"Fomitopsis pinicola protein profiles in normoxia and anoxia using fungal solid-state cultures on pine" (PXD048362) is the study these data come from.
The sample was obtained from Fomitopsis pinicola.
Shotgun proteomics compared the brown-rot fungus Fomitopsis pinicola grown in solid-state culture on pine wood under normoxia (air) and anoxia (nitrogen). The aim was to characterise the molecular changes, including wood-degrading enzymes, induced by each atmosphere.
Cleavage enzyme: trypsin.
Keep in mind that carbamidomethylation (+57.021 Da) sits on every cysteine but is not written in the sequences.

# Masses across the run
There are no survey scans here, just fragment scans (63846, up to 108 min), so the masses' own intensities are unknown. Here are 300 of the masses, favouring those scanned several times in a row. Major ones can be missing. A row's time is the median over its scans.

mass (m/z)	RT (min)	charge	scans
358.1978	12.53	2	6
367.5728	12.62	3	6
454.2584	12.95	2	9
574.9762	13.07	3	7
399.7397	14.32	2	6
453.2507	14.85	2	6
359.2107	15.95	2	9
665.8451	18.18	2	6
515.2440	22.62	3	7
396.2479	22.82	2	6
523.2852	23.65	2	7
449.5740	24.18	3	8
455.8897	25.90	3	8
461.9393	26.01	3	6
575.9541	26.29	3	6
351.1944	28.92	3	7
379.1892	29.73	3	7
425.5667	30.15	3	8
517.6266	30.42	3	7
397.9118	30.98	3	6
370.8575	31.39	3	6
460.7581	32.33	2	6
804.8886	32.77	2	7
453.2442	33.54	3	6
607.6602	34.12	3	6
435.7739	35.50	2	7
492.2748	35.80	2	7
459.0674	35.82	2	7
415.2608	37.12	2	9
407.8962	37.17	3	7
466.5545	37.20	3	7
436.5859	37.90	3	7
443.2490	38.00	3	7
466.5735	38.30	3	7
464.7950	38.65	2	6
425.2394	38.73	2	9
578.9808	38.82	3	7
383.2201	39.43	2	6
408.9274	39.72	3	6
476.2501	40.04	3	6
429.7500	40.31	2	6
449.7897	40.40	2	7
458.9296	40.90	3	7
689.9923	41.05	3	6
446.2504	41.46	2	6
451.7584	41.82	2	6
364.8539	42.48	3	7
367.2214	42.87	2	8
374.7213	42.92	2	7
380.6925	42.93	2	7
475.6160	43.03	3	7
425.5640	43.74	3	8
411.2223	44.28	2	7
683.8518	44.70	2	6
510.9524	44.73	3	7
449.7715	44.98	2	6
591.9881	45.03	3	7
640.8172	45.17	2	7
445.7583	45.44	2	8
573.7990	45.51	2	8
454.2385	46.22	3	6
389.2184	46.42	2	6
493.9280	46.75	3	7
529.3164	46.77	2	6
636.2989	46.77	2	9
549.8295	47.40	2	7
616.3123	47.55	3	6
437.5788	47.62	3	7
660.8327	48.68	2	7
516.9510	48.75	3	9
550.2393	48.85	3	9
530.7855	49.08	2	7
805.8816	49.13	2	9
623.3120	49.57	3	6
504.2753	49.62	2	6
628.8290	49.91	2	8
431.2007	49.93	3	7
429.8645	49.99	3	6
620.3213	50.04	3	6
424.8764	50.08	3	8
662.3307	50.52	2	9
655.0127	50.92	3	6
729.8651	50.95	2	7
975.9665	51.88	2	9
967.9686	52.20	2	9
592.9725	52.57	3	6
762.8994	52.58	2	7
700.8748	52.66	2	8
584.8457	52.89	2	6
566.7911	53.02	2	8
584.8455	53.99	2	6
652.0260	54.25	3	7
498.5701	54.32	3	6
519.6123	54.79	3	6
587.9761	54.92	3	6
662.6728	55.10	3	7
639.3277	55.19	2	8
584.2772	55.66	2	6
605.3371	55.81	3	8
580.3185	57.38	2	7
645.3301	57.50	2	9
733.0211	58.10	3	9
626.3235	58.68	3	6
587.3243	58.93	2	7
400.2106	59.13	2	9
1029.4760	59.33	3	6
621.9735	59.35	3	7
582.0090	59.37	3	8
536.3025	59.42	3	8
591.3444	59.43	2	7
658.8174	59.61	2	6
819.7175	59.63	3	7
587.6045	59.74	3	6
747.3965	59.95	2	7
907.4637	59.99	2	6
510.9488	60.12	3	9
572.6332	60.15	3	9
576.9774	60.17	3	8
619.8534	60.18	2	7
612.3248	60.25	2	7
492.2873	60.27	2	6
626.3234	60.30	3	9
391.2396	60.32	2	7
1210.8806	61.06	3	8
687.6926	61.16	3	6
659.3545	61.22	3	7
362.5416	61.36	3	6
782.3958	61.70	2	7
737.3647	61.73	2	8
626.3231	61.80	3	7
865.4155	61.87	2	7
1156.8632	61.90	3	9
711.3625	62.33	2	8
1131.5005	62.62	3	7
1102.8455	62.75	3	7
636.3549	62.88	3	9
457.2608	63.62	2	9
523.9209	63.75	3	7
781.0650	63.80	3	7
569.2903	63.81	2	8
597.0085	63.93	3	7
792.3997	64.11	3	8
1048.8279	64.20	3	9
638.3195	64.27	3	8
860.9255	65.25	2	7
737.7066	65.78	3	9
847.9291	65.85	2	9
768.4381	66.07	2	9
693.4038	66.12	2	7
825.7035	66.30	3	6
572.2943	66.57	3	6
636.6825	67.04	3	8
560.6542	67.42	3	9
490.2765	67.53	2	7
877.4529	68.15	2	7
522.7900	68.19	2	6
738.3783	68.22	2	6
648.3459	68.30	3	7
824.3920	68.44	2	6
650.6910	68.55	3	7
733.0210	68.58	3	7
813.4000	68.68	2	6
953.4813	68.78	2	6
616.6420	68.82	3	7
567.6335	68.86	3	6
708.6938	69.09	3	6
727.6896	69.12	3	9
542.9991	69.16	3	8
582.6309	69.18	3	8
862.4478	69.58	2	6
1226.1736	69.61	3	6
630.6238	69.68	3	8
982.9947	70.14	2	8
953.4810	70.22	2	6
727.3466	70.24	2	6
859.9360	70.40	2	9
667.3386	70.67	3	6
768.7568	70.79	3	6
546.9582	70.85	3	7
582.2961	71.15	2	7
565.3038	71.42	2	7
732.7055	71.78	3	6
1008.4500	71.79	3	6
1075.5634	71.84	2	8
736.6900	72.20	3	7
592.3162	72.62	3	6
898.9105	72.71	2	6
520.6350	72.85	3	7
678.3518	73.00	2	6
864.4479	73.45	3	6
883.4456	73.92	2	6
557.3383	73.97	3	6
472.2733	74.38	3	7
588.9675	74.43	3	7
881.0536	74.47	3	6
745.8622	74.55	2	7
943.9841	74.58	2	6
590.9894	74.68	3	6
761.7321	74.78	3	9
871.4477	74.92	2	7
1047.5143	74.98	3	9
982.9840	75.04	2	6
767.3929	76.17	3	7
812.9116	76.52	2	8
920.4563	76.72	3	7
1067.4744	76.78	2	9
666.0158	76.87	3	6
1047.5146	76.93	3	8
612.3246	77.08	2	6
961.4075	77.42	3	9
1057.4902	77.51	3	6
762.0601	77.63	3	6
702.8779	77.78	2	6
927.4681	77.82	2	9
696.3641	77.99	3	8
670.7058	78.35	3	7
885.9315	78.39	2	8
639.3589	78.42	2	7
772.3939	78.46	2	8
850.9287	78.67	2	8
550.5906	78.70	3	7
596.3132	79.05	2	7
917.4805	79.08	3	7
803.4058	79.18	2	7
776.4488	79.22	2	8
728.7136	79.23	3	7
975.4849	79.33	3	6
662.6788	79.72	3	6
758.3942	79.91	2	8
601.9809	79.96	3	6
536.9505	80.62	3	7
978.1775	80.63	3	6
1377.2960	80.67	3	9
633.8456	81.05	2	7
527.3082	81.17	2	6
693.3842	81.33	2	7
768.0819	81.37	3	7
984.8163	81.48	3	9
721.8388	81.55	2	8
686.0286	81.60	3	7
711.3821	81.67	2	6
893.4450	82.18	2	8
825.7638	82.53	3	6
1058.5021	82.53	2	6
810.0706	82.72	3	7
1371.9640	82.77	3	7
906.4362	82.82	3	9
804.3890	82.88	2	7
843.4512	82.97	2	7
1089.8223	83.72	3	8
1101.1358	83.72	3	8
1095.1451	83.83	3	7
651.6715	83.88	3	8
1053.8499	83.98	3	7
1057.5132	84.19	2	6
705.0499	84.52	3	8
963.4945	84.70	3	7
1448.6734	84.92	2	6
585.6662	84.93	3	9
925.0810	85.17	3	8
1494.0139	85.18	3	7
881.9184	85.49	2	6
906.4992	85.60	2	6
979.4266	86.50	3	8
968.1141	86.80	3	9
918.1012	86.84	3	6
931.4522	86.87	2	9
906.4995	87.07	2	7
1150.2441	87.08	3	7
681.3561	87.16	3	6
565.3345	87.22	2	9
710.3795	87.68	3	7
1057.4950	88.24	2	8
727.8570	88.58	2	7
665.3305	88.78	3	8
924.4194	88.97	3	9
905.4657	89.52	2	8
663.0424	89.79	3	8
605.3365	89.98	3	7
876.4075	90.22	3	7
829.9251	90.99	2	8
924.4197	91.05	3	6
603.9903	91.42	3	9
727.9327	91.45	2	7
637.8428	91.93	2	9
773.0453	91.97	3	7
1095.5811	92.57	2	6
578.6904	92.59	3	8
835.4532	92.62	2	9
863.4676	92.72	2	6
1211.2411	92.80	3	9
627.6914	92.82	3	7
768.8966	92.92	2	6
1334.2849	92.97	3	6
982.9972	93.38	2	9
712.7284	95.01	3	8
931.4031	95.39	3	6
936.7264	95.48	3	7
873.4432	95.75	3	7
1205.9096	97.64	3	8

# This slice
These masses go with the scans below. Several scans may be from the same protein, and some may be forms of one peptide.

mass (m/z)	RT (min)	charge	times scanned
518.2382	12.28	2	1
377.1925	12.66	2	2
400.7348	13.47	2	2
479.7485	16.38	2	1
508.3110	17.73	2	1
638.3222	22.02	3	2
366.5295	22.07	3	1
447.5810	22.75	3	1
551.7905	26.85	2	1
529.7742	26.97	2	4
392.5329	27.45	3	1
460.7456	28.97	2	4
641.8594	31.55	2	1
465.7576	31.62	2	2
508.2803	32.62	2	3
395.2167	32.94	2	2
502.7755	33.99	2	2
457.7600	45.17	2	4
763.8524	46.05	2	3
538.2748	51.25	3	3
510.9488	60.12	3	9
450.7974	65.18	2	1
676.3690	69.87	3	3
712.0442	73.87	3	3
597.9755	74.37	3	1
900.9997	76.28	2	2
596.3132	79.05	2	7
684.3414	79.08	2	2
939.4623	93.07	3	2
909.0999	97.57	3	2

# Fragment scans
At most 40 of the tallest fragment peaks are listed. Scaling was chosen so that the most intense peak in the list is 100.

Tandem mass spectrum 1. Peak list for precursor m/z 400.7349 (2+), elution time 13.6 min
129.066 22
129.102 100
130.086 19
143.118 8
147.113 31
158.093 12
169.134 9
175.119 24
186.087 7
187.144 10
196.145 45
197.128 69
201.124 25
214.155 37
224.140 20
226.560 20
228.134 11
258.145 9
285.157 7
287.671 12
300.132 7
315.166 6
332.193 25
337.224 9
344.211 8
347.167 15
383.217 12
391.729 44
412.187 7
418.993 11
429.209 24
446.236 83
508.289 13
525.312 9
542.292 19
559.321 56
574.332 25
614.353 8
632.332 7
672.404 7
Matched peaks: 129.102 (y1-H2O), 446.236 (y4), 559.321 (y5), 391.729 (precursor-H2O(2+)), 214.155 (a2), 147.113 (y1), 332.193 (y3), 429.209 (y4-NH3), 224.140 (b2-H2O), 542.292 (y5-NH3), 130.086 (y1-NH3), 508.289 (b5-H2O), 158.093 (int(GQ-CO)), 228.134 (int(LN)), 337.224 (b3-H2O), 258.145 (y2-NH3), 285.157 (int(LNG)), 672.404 (y6), 186.087 (int(GQ)), 300.132 (int(NGQ)), 315.166 (y3-NH3)
Call: QILNGQK, 0.99

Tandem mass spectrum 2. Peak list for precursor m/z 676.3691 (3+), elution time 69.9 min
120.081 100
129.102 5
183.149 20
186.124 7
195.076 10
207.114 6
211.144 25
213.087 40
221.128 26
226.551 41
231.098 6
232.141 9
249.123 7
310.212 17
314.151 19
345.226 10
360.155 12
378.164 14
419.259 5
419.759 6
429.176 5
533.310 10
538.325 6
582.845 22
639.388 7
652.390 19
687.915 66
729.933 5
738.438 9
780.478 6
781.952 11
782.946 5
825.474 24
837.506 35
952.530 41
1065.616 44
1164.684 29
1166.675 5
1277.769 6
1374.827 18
Matched peaks: 120.081 (imm F), 687.915 (y13(2+)), 1065.616 (y10), 952.530 (y9), 213.087 (b2-H2O), 837.506 (y8), 1164.684 (y11), 221.128 (int(TF-CO)), 211.144 (int(PI)), 825.474 (y16(2+)), 582.845 (y11(2+)), 183.149 (int(PI-CO)), 652.390 (y6), 1374.827 (y13), 310.212 (int(PIV)), 378.164 (b3), 360.155 (b3-H2O), 781.952 (y15(2+)), 533.310 (y10(2+)), 345.226 (y3), 232.141 (y2), 738.438 (y14(2+)), 639.388 (y12(2+)), 186.124 (int(GK)), 249.123 (int(TF)), 231.098 (b2), 780.478 (y7), 538.325 (int(PIVID)), 1277.769 (y12), 729.933 (y14-NH3(2+)), 419.259 (y8(2+))
Call: (ac)-STFSSTPIVIDGKGHLLGR, 0.99

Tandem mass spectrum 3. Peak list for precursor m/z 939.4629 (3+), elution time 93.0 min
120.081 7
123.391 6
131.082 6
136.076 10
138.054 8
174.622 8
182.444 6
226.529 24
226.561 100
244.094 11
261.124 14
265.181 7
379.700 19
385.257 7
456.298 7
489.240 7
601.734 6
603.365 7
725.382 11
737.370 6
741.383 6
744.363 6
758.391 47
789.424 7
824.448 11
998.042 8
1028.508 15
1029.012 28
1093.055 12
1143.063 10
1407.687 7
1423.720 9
Matched peaks: 1029.012 (y18(2+) isotope), 1028.508 (y18(2+)), 1093.055 (y19(2+)), 136.076 (imm Y), 120.081 (imm F), 603.365 (y5), 456.298 (y4), 385.257 (y3), 789.424 (y7), 131.082 (a2)
Call: SANPYVEPFFDSGFLNNKADFAPIR, 0.90

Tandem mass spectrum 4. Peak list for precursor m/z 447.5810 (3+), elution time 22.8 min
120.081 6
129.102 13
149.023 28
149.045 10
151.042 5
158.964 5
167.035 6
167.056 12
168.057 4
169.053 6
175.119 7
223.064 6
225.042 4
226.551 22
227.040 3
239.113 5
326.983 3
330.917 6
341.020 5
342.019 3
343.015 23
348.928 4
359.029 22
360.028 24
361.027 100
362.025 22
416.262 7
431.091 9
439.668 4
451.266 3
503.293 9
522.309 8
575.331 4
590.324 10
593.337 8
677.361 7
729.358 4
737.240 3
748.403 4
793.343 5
Matched peaks: 590.324 (y6), 503.293 (y5), 522.309 (b5), 593.337 (b6), 175.119 (y1), 416.262 (y4), 677.361 (y7), 239.113 (b2), 575.331 (b6-H2O), 748.403 (y8), 451.266 (b4)
Call: HTIVAAASSSGLAR, 0.99

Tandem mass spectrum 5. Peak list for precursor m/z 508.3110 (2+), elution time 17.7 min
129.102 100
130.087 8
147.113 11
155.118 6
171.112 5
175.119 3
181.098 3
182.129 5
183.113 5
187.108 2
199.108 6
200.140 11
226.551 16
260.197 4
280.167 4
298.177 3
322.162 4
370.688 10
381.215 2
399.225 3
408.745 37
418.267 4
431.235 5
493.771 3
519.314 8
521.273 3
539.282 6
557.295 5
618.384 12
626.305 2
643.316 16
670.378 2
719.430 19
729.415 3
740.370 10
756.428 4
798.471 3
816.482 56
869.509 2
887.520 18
Matched peaks: 129.102 (y1-H2O), 816.482 (y8), 408.745 (y8(2+)), 719.430 (y7), 887.520 (y9), 618.384 (y6), 147.113 (y1), 200.140 (b2), 519.314 (y5), 130.087 (y1-NH3), 199.108 (int(PT)), 171.112 (int(PT-CO)), 183.113 (b2-NH3), 182.129 (b2-H2O), 557.295 (int(PTVTSA)), 756.428 (b8), 280.167 (b3-NH3), 418.267 (y4), 260.197 (y2), 798.471 (y8-H2O), 399.225 (int(PTVT)), 298.177 (int(PTV)), 181.098 (int(PT-H2O)), 869.509 (b9), 381.215 (b4-NH3)
Call: KAPTVTSALK, 0.99

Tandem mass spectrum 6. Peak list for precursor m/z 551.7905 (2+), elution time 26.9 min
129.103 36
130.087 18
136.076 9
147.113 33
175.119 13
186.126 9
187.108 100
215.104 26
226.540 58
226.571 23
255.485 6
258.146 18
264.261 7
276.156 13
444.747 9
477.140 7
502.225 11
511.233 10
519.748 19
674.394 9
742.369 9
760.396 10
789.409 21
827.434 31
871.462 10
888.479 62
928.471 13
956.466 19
Matched peaks: 187.108 (a2), 888.479 (y7), 129.103 (y1-H2O), 147.113 (y1), 827.434 (b7), 215.104 (b2), 789.409 (y6), 956.466 (b8), 130.087 (y1-NH3), 258.146 (y2-H2O), 928.471 (a8), 276.156 (y2), 871.462 (y7-NH3), 444.747 (y7(2+)), 674.394 (y5)
Call: DVVDRLEEK, 0.99

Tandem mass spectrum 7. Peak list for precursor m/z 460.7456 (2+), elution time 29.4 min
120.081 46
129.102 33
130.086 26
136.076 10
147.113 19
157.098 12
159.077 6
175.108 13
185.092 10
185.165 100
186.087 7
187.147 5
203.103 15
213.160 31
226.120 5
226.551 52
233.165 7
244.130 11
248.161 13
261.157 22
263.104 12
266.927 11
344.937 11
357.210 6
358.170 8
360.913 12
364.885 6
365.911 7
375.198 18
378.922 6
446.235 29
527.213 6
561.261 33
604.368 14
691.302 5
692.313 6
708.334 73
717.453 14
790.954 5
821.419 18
Matched peaks: 185.165 (a2), 708.334 (y6), 120.081 (imm F), 561.261 (y5), 129.102 (y1-H2O), 213.160 (b2), 446.235 (y4), 130.086 (y1-NH3), 261.157 (y2), 147.113 (y1), 821.419 (y7), 375.198 (y3), 263.104 (int(FD)), 244.130 (y2-NH3), 358.170 (y3-NH3), 186.087 (int(AN)), 691.302 (y6-NH3)
Call: VLFDANNK, 0.99

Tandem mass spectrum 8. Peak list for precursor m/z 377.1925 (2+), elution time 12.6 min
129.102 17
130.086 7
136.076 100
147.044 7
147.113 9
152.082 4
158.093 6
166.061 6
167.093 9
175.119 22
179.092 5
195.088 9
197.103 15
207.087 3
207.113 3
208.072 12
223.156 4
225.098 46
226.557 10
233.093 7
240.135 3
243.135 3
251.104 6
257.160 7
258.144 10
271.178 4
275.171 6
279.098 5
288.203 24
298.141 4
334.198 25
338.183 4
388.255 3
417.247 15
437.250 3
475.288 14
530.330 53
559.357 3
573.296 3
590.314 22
Matched peaks: 136.076 (imm Y), 129.102 (y1-H2O), 475.288 (y5), 258.144 (int(SGL)), 147.113 (y1), 130.086 (y1-NH3), 251.104 (a2), 279.098 (b2), 240.135 (int(SGL-H2O)), 388.255 (y4)
Call: DYSGLAK, 0.35

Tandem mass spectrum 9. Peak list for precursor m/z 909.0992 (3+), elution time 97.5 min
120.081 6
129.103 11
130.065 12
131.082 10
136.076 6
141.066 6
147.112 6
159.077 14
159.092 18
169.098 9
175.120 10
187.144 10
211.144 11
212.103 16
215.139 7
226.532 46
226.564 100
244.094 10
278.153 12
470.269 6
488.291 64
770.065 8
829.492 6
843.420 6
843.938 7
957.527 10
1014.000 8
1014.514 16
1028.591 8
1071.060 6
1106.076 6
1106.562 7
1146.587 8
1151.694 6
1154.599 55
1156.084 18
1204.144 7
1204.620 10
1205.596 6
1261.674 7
Matched peaks: 488.291 (y4), 159.092 (imm W), 212.103 (b3-H2O), 159.077 (b2), 278.153 (y2), 129.103 (y1-H2O), 131.082 (a2), 957.527 (y8), 1028.591 (y9), 120.081 (imm F), 470.269 (y8-H2O(2+)), 829.492 (y7), 141.066 (b2-H2O), 147.112 (y1)
Call: ASASDWDDFKTEGWTAQDLLPLMK, 0.45; or ASASDWDDFKTEGWTAQDLIPLMK, 0.45

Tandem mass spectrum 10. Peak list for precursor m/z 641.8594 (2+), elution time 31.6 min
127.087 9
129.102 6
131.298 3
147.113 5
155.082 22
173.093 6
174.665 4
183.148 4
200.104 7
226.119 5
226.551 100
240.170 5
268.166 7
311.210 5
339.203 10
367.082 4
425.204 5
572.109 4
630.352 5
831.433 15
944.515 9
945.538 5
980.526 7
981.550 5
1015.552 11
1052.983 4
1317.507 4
Matched peaks: 155.082 (b2), 831.433 (y8), 1015.552 (y10), 339.203 (b4), 944.515 (y9), 127.087 (a2), 268.166 (b3), 129.102 (y1-H2O), 311.210 (a4), 240.170 (a3), 630.352 (y6), 147.113 (y1)
Call: GPIAISNGGQIQK, 0.99

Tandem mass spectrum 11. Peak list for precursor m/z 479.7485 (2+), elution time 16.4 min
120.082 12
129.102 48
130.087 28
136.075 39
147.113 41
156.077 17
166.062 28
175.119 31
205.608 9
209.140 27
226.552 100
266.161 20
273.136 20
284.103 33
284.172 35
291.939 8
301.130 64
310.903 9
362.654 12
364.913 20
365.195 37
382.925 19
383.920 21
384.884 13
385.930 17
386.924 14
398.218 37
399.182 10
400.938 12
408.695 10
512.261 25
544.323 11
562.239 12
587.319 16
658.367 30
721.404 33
Matched peaks: 301.130 (b2), 129.102 (y1-H2O), 147.113 (y1), 136.075 (imm Y), 398.218 (y6(2+)), 284.172 (y2), 658.367 (y5), 130.087 (y1-NH3), 512.261 (int(HNFL)), 273.136 (a2), 266.161 (y2-H2O), 562.239 (b4), 120.082 (imm F), 544.323 (y4)
Call: YHNFLHK, 0.95

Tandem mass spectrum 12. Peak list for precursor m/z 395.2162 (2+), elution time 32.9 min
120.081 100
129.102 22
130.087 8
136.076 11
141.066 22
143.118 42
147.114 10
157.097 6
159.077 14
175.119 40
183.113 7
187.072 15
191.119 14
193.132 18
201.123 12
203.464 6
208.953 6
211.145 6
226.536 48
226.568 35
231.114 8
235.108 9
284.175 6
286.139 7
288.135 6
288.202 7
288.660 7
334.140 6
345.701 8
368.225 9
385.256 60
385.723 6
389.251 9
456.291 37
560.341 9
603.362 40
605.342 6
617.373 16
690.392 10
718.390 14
Compared with scan 3, the neutral mass is about 2026.95 Da lighter. Shared peaks include that scan's y3, y4 and y5.
Matched peaks: 120.081 (imm F), 385.256 (y3), 175.119 (y1), 603.362 (y5), 456.291 (y4), 187.072 (b2), 159.077 (a2), 718.390 (y6), 368.225 (y3-NH3), 288.202 (y2), 334.140 (b3), 211.145 (int(PI))
Call: ADFAPIR, 0.99

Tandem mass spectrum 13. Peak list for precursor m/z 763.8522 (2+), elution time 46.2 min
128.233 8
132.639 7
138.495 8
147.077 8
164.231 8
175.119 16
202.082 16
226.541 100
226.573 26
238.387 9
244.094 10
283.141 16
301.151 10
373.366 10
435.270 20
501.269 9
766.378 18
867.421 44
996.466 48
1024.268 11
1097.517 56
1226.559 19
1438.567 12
Matched peaks: 1097.517 (y9), 996.466 (y8), 867.421 (y7), 435.270 (y3), 1226.559 (y10), 766.378 (y6), 175.119 (y1), 202.082 (int(SN)), 283.141 (b3-H2O), 301.151 (b3), 244.094 (int(NE))
Call: VSNETETTDDFLR, 0.99

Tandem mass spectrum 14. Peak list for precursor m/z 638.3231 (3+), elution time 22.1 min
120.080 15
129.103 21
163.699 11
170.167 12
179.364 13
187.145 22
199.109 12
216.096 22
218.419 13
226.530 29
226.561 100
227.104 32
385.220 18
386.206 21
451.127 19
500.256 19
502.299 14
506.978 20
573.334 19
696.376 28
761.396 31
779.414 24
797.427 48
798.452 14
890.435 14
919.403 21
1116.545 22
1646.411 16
Matched peaks: 797.427 (b7), 227.104 (int(PE)), 761.396 (y7), 696.376 (b6), 779.414 (b7-H2O), 216.096 (b2), 1116.545 (y10), 129.103 (y1-H2O), 386.206 (y3-NH3), 500.256 (b4), 573.334 (y5), 385.220 (y3-H2O), 890.435 (y8), 502.299 (y4), 199.109 (int(TP))
Call: TNQRPVTPEEGMAVQQK, 0.99

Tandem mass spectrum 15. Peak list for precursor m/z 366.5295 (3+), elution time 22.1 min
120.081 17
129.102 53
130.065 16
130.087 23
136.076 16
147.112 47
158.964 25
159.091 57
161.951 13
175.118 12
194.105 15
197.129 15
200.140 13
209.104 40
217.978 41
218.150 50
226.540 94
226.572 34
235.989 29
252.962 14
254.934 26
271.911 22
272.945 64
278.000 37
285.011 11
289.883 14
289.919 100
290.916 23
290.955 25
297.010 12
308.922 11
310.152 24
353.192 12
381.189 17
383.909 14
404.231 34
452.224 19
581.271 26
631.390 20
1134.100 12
Matched peaks: 159.091 (imm W), 129.102 (y1-H2O), 218.150 (y2), 147.112 (y1), 404.231 (y3), 581.271 (b6), 310.152 (b3), 130.087 (y1-NH3), 452.224 (b5), 381.189 (b4), 194.105 (y3-NH3(2+)), 200.140 (y2-H2O), 353.192 (a4)
Call: TAHAAEIWAK, 0.99

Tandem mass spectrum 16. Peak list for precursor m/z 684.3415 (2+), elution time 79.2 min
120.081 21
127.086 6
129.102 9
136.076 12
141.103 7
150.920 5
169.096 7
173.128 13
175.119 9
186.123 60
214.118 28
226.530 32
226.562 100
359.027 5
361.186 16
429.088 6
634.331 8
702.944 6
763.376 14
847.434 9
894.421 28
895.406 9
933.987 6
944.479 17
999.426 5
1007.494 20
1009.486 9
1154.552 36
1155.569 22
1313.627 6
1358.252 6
Matched peaks: 186.123 (a2), 1154.552 (y9), 894.421 (y7), 214.118 (b2), 120.081 (imm F), 1007.494 (y8), 361.186 (b3), 763.376 (y6), 175.119 (y1), 634.331 (y5)
Call: NVFLMEATWTR, 0.99

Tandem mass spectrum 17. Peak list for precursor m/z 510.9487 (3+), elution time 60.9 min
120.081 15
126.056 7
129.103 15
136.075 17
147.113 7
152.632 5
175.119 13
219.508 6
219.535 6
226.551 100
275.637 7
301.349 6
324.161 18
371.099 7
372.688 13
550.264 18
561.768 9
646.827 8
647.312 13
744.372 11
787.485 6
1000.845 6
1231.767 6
Matched peaks: 324.161 (y5(2+)), 550.264 (y4), 136.075 (imm Y), 120.081 (imm F), 175.119 (y1), 647.312 (y5), 372.688 (y6(2+)), 744.372 (y6), 275.637 (y4(2+)), 787.485 (b7)
Call: LKLFEGVPPPYDR, 0.90

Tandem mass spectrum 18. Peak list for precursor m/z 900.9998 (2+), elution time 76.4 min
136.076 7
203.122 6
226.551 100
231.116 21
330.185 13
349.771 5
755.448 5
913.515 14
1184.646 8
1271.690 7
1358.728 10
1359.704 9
Matched peaks: 231.116 (b2), 913.515 (y8), 330.185 (b3), 1358.728 (y13), 1271.690 (b13), 203.122 (a2), 755.448 (y6)
Call: MVVLSSGTLGTPQILER, 0.45; or MVVISSGTLGTPQILER, 0.45

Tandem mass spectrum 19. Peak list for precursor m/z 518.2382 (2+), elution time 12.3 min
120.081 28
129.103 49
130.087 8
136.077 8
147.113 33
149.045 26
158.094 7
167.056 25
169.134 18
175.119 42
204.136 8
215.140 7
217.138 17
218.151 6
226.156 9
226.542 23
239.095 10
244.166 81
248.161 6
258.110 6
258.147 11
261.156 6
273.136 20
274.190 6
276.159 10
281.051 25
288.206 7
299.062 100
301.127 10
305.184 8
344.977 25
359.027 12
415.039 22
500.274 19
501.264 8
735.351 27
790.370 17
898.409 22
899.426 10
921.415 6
Matched peaks: 175.119 (y1), 735.351 (y6), 898.409 (y7), 273.136 (a2), 301.127 (b2), 136.077 (imm Y), 158.094 (y1-NH3)
Call: HYLECSAR, 0.90

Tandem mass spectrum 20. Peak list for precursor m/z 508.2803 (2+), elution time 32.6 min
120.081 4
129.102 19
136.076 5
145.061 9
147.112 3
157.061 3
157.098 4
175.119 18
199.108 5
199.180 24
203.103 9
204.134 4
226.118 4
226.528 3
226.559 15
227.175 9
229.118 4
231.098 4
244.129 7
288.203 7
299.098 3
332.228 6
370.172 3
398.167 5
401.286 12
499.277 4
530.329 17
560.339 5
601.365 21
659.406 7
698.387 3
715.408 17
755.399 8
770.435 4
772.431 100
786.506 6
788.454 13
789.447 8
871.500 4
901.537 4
Matched peaks: 772.431 (y7), 601.365 (y5), 129.102 (int(GV-CO)), 175.119 (y1), 530.329 (y4), 715.408 (y6), 401.286 (y3), 145.061 (b2), 755.399 (y7-NH3), 244.129 (b3), 288.203 (y2), 398.167 (b5-NH3), 871.500 (y8), 499.277 (precursor-H2O(2+)), 157.098 (int(GV)), 226.118 (b3-H2O), 698.387 (y6-NH3)
Call: SGVGNAELLR, 0.99
Apparently also in the isolation window: LLEVLDKGK (2+), giving 147.112 (y1), 204.134 (y2), 227.175 (b2), 332.228 (y3), 560.339 (y5), 659.406 (y6), 788.454 (y7), 901.537 (y8)

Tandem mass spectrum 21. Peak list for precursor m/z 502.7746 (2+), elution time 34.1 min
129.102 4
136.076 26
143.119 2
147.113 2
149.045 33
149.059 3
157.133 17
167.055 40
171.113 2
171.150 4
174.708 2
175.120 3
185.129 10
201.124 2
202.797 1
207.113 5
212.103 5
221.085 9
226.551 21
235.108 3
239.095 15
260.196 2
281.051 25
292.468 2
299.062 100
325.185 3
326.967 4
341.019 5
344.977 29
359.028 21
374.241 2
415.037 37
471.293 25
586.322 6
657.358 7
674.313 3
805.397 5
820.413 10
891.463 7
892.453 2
Matched peaks: 136.076 (imm Y), 471.293 (y4), 157.133 (a2), 820.413 (y7), 185.129 (b2), 891.463 (y8), 657.358 (y6), 586.322 (y5), 129.102 (y1-H2O), 325.185 (int(PNL)), 147.113 (y1), 260.196 (y2), 374.241 (y3)
Call: LAYADPNLK, 0.99

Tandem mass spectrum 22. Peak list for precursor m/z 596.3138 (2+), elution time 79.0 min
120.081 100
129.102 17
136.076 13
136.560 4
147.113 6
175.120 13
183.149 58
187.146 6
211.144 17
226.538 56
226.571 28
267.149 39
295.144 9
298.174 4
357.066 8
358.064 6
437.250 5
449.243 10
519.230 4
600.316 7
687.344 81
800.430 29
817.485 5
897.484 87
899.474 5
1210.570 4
Matched peaks: 120.081 (imm F), 897.484 (y7), 687.344 (y5), 183.149 (int(PI-CO)), 267.149 (a2), 800.430 (y6), 211.144 (int(PI)), 175.120 (y1), 136.076 (imm Y), 449.243 (y7(2+)), 295.144 (b2), 600.316 (y4), 437.250 (y3), 298.174 (int(PIS))
Call: FFPISYYVR, 0.99

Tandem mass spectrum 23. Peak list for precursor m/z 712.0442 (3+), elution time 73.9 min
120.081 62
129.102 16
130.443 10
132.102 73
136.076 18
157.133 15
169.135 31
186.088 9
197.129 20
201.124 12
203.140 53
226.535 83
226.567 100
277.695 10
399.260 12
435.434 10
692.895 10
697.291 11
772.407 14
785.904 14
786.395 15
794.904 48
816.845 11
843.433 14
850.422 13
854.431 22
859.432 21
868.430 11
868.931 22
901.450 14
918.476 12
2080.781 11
Matched peaks: 132.102 (y1), 120.081 (imm F), 203.140 (y2), 794.904 (b14(2+)), 169.135 (int(PV-CO)), 868.931 (b15(2+) isotope), 859.432 (b15-H2O(2+)), 197.129 (int(PV)), 136.076 (imm Y), 786.395 (b14-NH3(2+)), 901.450 (b8), 785.904 (b14-H2O(2+)), 772.407 (b7), 399.260 (y4), 868.430 (b15(2+)), 186.088 (b2)
Call: QGGLRYPEKIETTDFPVAL, 0.90

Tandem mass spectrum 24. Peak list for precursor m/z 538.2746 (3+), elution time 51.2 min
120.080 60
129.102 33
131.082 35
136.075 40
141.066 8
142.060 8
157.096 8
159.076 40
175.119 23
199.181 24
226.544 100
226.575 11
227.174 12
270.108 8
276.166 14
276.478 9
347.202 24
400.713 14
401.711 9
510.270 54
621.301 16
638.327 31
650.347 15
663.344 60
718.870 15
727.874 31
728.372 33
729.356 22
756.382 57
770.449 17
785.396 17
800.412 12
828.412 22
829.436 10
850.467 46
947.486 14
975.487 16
Matched peaks: 663.344 (y11(2+)), 120.080 (imm F), 756.382 (y13(2+)), 510.270 (y4), 136.075 (imm Y), 159.076 (b2), 131.082 (a2), 728.372 (y12(2+) isotope), 129.102 (int(GV-CO)), 727.874 (y12(2+)), 638.327 (y5), 347.202 (y3), 175.119 (y1), 729.356 (b7), 828.412 (b8), 785.396 (y6), 621.301 (y5-NH3), 975.487 (b9), 718.870 (y12-H2O(2+)), 276.166 (y2), 270.108 (b3-H2O), 141.066 (b2-H2O), 157.096 (int(GV))
Call: TGEGVREVFQYATR, 0.99

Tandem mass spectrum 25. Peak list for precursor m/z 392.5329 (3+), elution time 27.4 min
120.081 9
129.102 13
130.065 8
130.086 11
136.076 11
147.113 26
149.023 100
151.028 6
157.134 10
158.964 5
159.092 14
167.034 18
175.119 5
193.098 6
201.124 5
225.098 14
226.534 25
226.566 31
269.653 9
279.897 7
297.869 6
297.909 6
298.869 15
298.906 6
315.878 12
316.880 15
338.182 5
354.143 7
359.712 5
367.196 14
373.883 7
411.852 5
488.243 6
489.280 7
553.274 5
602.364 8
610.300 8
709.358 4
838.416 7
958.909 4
Matched peaks: 147.113 (y1), 159.092 (imm W), 367.196 (y3), 129.102 (y1-H2O), 130.086 (y1-NH3), 136.076 (imm Y), 610.300 (y5), 354.143 (int(SHE)), 838.416 (y7), 488.243 (y8(2+)), 201.124 (b2), 553.274 (y4), 338.182 (b3), 709.358 (y6)
Call: LSHEVGWGYK, 0.99

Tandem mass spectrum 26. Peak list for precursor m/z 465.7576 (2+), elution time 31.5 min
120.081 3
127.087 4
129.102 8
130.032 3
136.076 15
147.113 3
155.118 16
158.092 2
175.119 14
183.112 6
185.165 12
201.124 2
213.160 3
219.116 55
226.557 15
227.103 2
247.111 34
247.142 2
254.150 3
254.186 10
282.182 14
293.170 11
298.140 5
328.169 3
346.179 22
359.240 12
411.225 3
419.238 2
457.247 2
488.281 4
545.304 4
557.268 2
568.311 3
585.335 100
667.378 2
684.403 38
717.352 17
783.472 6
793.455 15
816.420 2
Matched peaks: 585.335 (y5), 219.116 (a2), 684.403 (y6), 247.111 (b2), 346.179 (b3), 175.119 (y1), 282.182 (b3-CH4SO), 359.240 (y3), 293.170 (y5(2+)), 783.472 (y7), 183.112 (b2-CH4SO), 298.140 (int(PEA)), 488.281 (y4), 568.311 (y5-NH3), 328.169 (b3-H2O), 411.225 (int(PEAL)), 227.103 (int(PE)), 158.092 (y1-NH3), 667.378 (y6-NH3), 457.247 (precursor-NH3(2+))
Call: M(ox)VVPEALR, 0.99

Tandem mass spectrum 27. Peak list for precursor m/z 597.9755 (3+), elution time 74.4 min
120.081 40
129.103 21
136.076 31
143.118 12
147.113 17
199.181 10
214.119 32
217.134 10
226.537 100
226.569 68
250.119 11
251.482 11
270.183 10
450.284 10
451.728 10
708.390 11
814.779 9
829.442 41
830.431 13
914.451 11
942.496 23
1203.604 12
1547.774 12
Matched peaks: nothing assigned
Call: no peptide assigned

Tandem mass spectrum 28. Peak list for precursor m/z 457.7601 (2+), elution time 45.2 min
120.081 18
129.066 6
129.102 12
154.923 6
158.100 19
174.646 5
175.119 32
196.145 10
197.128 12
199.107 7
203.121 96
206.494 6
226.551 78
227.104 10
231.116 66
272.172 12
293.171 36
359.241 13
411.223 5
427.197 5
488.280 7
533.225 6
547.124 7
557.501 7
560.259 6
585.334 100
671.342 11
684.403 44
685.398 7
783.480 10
Compared with scan 26, this peptide measures about 16.00 Da lighter. Shared peaks include that scan's y1, y3, y4, y5, y5(2+), y6 and y7. Shifted by that mass: scan 26's b2 to 231.116.
Matched peaks: 585.334 (y5), 203.121 (a2), 231.116 (b2), 684.403 (y6), 293.171 (y5(2+)), 175.119 (y1), 359.241 (y3), 197.128 (int(VP)), 227.104 (int(PE)), 783.480 (y7), 488.280 (y4), 199.107 (int(PE-CO)), 411.223 (int(PEAL))
Call: MVVPEALR, 0.99

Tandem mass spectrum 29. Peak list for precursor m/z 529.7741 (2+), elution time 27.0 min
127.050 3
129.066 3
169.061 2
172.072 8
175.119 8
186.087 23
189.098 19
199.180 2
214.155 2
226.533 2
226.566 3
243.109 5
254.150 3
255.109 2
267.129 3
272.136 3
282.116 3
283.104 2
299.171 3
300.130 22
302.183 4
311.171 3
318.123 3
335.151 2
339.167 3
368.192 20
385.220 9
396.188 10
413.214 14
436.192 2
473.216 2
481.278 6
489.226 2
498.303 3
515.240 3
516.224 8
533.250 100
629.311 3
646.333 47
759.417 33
Matched peaks: 533.250 (y4), 646.333 (y5), 759.417 (y6), 186.087 (int(GQ)), 300.130 (b4), 413.214 (b5), 396.188 (b5-NH3), 385.220 (a5), 516.224 (y4-NH3), 175.119 (y1), 172.072 (b3), 243.109 (int(GGQ)), 299.171 (int(GQI)), 515.240 (y4-H2O), 282.116 (b4-H2O), 629.311 (y5-NH3), 318.123 (y2-NH3), 272.136 (a4), 335.151 (y2), 436.192 (y3), 283.104 (b4-NH3)
Call: GGGQIIPTCR, 0.99

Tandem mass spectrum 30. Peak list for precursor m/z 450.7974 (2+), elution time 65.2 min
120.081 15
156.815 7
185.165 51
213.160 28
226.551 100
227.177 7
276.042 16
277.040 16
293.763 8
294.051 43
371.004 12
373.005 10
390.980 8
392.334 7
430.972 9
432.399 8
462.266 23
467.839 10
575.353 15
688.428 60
Matched peaks: nothing assigned
Call: unidentified

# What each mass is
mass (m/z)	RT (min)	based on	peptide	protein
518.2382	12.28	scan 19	HYLECSAR	Small GTPase-binding protein (S8FFL0)
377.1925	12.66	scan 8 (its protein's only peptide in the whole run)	DYSGLAK (only a guess)	Protein kinase domain-containing protein (S8G348), if the peptide is right (rests on one peptide)
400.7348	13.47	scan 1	QILNGQK	60S ribosomal protein L13a (S8G0M7)
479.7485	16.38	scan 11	YHNFLHK	60S ribosomal protein L13a (S8G0M7)
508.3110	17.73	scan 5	KAPTVTSALK	D-xylose 1-dehydrogenase (NADP(+), D-xylono-1,5-lactone-forming) (S8G5G5)
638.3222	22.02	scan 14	TNQRPVTPEEGMAVQQK	Small GTPase-binding protein (S8FFL0)
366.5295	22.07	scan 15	TAHAAEIWAK	Glucose-methanol-choline oxidoreductase N-terminal domain-containing protein (S8FNA5)
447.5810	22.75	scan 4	HTIVAAASSSGLAR	D-xylose 1-dehydrogenase (NADP(+), D-xylono-1,5-lactone-forming) (S8G5G5)
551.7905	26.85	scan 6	DVVDRLEEK	60S ribosomal protein L13a (S8G0M7)
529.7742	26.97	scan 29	GGGQIIPTCR	Elongation factor 2 (A0A165UIW9)
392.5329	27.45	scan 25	LSHEVGWGYK	60S ribosomal protein L13a (S8G0M7)
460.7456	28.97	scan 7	VLFDANNK	Glucose-methanol-choline oxidoreductase N-terminal domain-containing protein (S8FNA5)
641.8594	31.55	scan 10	GPIAISNGGQIQK	Glucose-methanol-choline oxidoreductase N-terminal domain-containing protein (S8FNA5)
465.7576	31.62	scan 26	M(ox)VVPEALR	60S ribosomal protein L13a (S8G0M7)
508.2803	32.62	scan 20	SGVGNAELLR	Glucose-methanol-choline oxidoreductase N-terminal domain-containing protein (S8FNA5)
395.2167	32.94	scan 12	ADFAPIR	Glucose-methanol-choline oxidoreductase N-terminal domain-containing protein (S8FNA5)
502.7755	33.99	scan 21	LAYADPNLK	Glucose-methanol-choline oxidoreductase N-terminal domain-containing protein (S8FNA5)
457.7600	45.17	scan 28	MVVPEALR	60S ribosomal protein L13a (S8G0M7)
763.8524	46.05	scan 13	VSNETETTDDFLR	Glucose-methanol-choline oxidoreductase N-terminal domain-containing protein (S8FNA5)
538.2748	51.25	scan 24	TGEGVREVFQYATR	Small GTPase-binding protein (S8FFL0)
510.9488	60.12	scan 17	LKLFEGVPPPYDR	60S ribosomal protein L13a (S8G0M7)
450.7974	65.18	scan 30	unassigned	-
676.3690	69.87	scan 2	(ac)-STFSSTPIVIDGKGHLLGR	60S ribosomal protein L13a (S8G0M7)
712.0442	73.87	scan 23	QGGLRYPEKIETTDFPVAL	D-xylose 1-dehydrogenase (NADP(+), D-xylono-1,5-lactone-forming) (S8G5G5)
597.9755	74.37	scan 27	unassigned	-
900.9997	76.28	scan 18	MVVLSSGTLGTPQILER (I or L uncertain)	Glucose-methanol-choline oxidoreductase N-terminal domain-containing protein (S8FNA5)
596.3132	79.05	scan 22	FFPISYYVR	D-xylose 1-dehydrogenase (NADP(+), D-xylono-1,5-lactone-forming) (S8G5G5)
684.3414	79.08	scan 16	NVFLMEATWTR	D-xylose 1-dehydrogenase (NADP(+), D-xylono-1,5-lactone-forming) (S8G5G5)
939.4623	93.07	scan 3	SANPYVEPFFDSGFLNNKADFAPIR	Glucose-methanol-choline oxidoreductase N-terminal domain-containing protein (S8FNA5)
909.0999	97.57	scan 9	ASASDWDDFKTEGWTAQDLLPLMK (I or L uncertain)	Glucose-methanol-choline oxidoreductase N-terminal domain-containing protein (S8FNA5)

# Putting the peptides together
- Scans 1, 2, 6, 11, 17, 25, 26 and 28: 7 peptides of 60S ribosomal protein L13a (FOMPIDRAFT_1022092, S8G0M7, Fomitopsis schrenkii). These scans cover residues 2-20, 28-34, 56-62, 105-117, 121-128 and 144-162 of its 200 residues.
- Scans 3, 7, 9, 10, 12, 13, 15, 18, 20 and 21: 10 peptides of Glucose-methanol-choline oxidoreductase N-terminal domain-containing protein (FOMPIDRAFT_1030775, S8FNA5, Fomitopsis schrenkii). These scans cover residues 24-32, 106-129, 147-159, 184-193, 231-238, 266-292, 321-333 and 437-461 of its 649 residues.
- Scans 4, 5, 16, 22 and 23: 5 peptides of D-xylose 1-dehydrogenase (NADP(+), D-xylono-1,5-lactone-forming) (FOMPIDRAFT_153473, S8G5G5, Fomitopsis schrenkii). These scans cover residues 39-52, 131-150, 220-229 and 381-399 of its 399 residues.
- Scans 14, 19 and 24: 3 peptides of Small GTPase-binding protein (FOMPIDRAFT_1023969, S8FFL0, Fomitopsis schrenkii). These scans cover residues 134-150 and 155-176 of its 194 residues.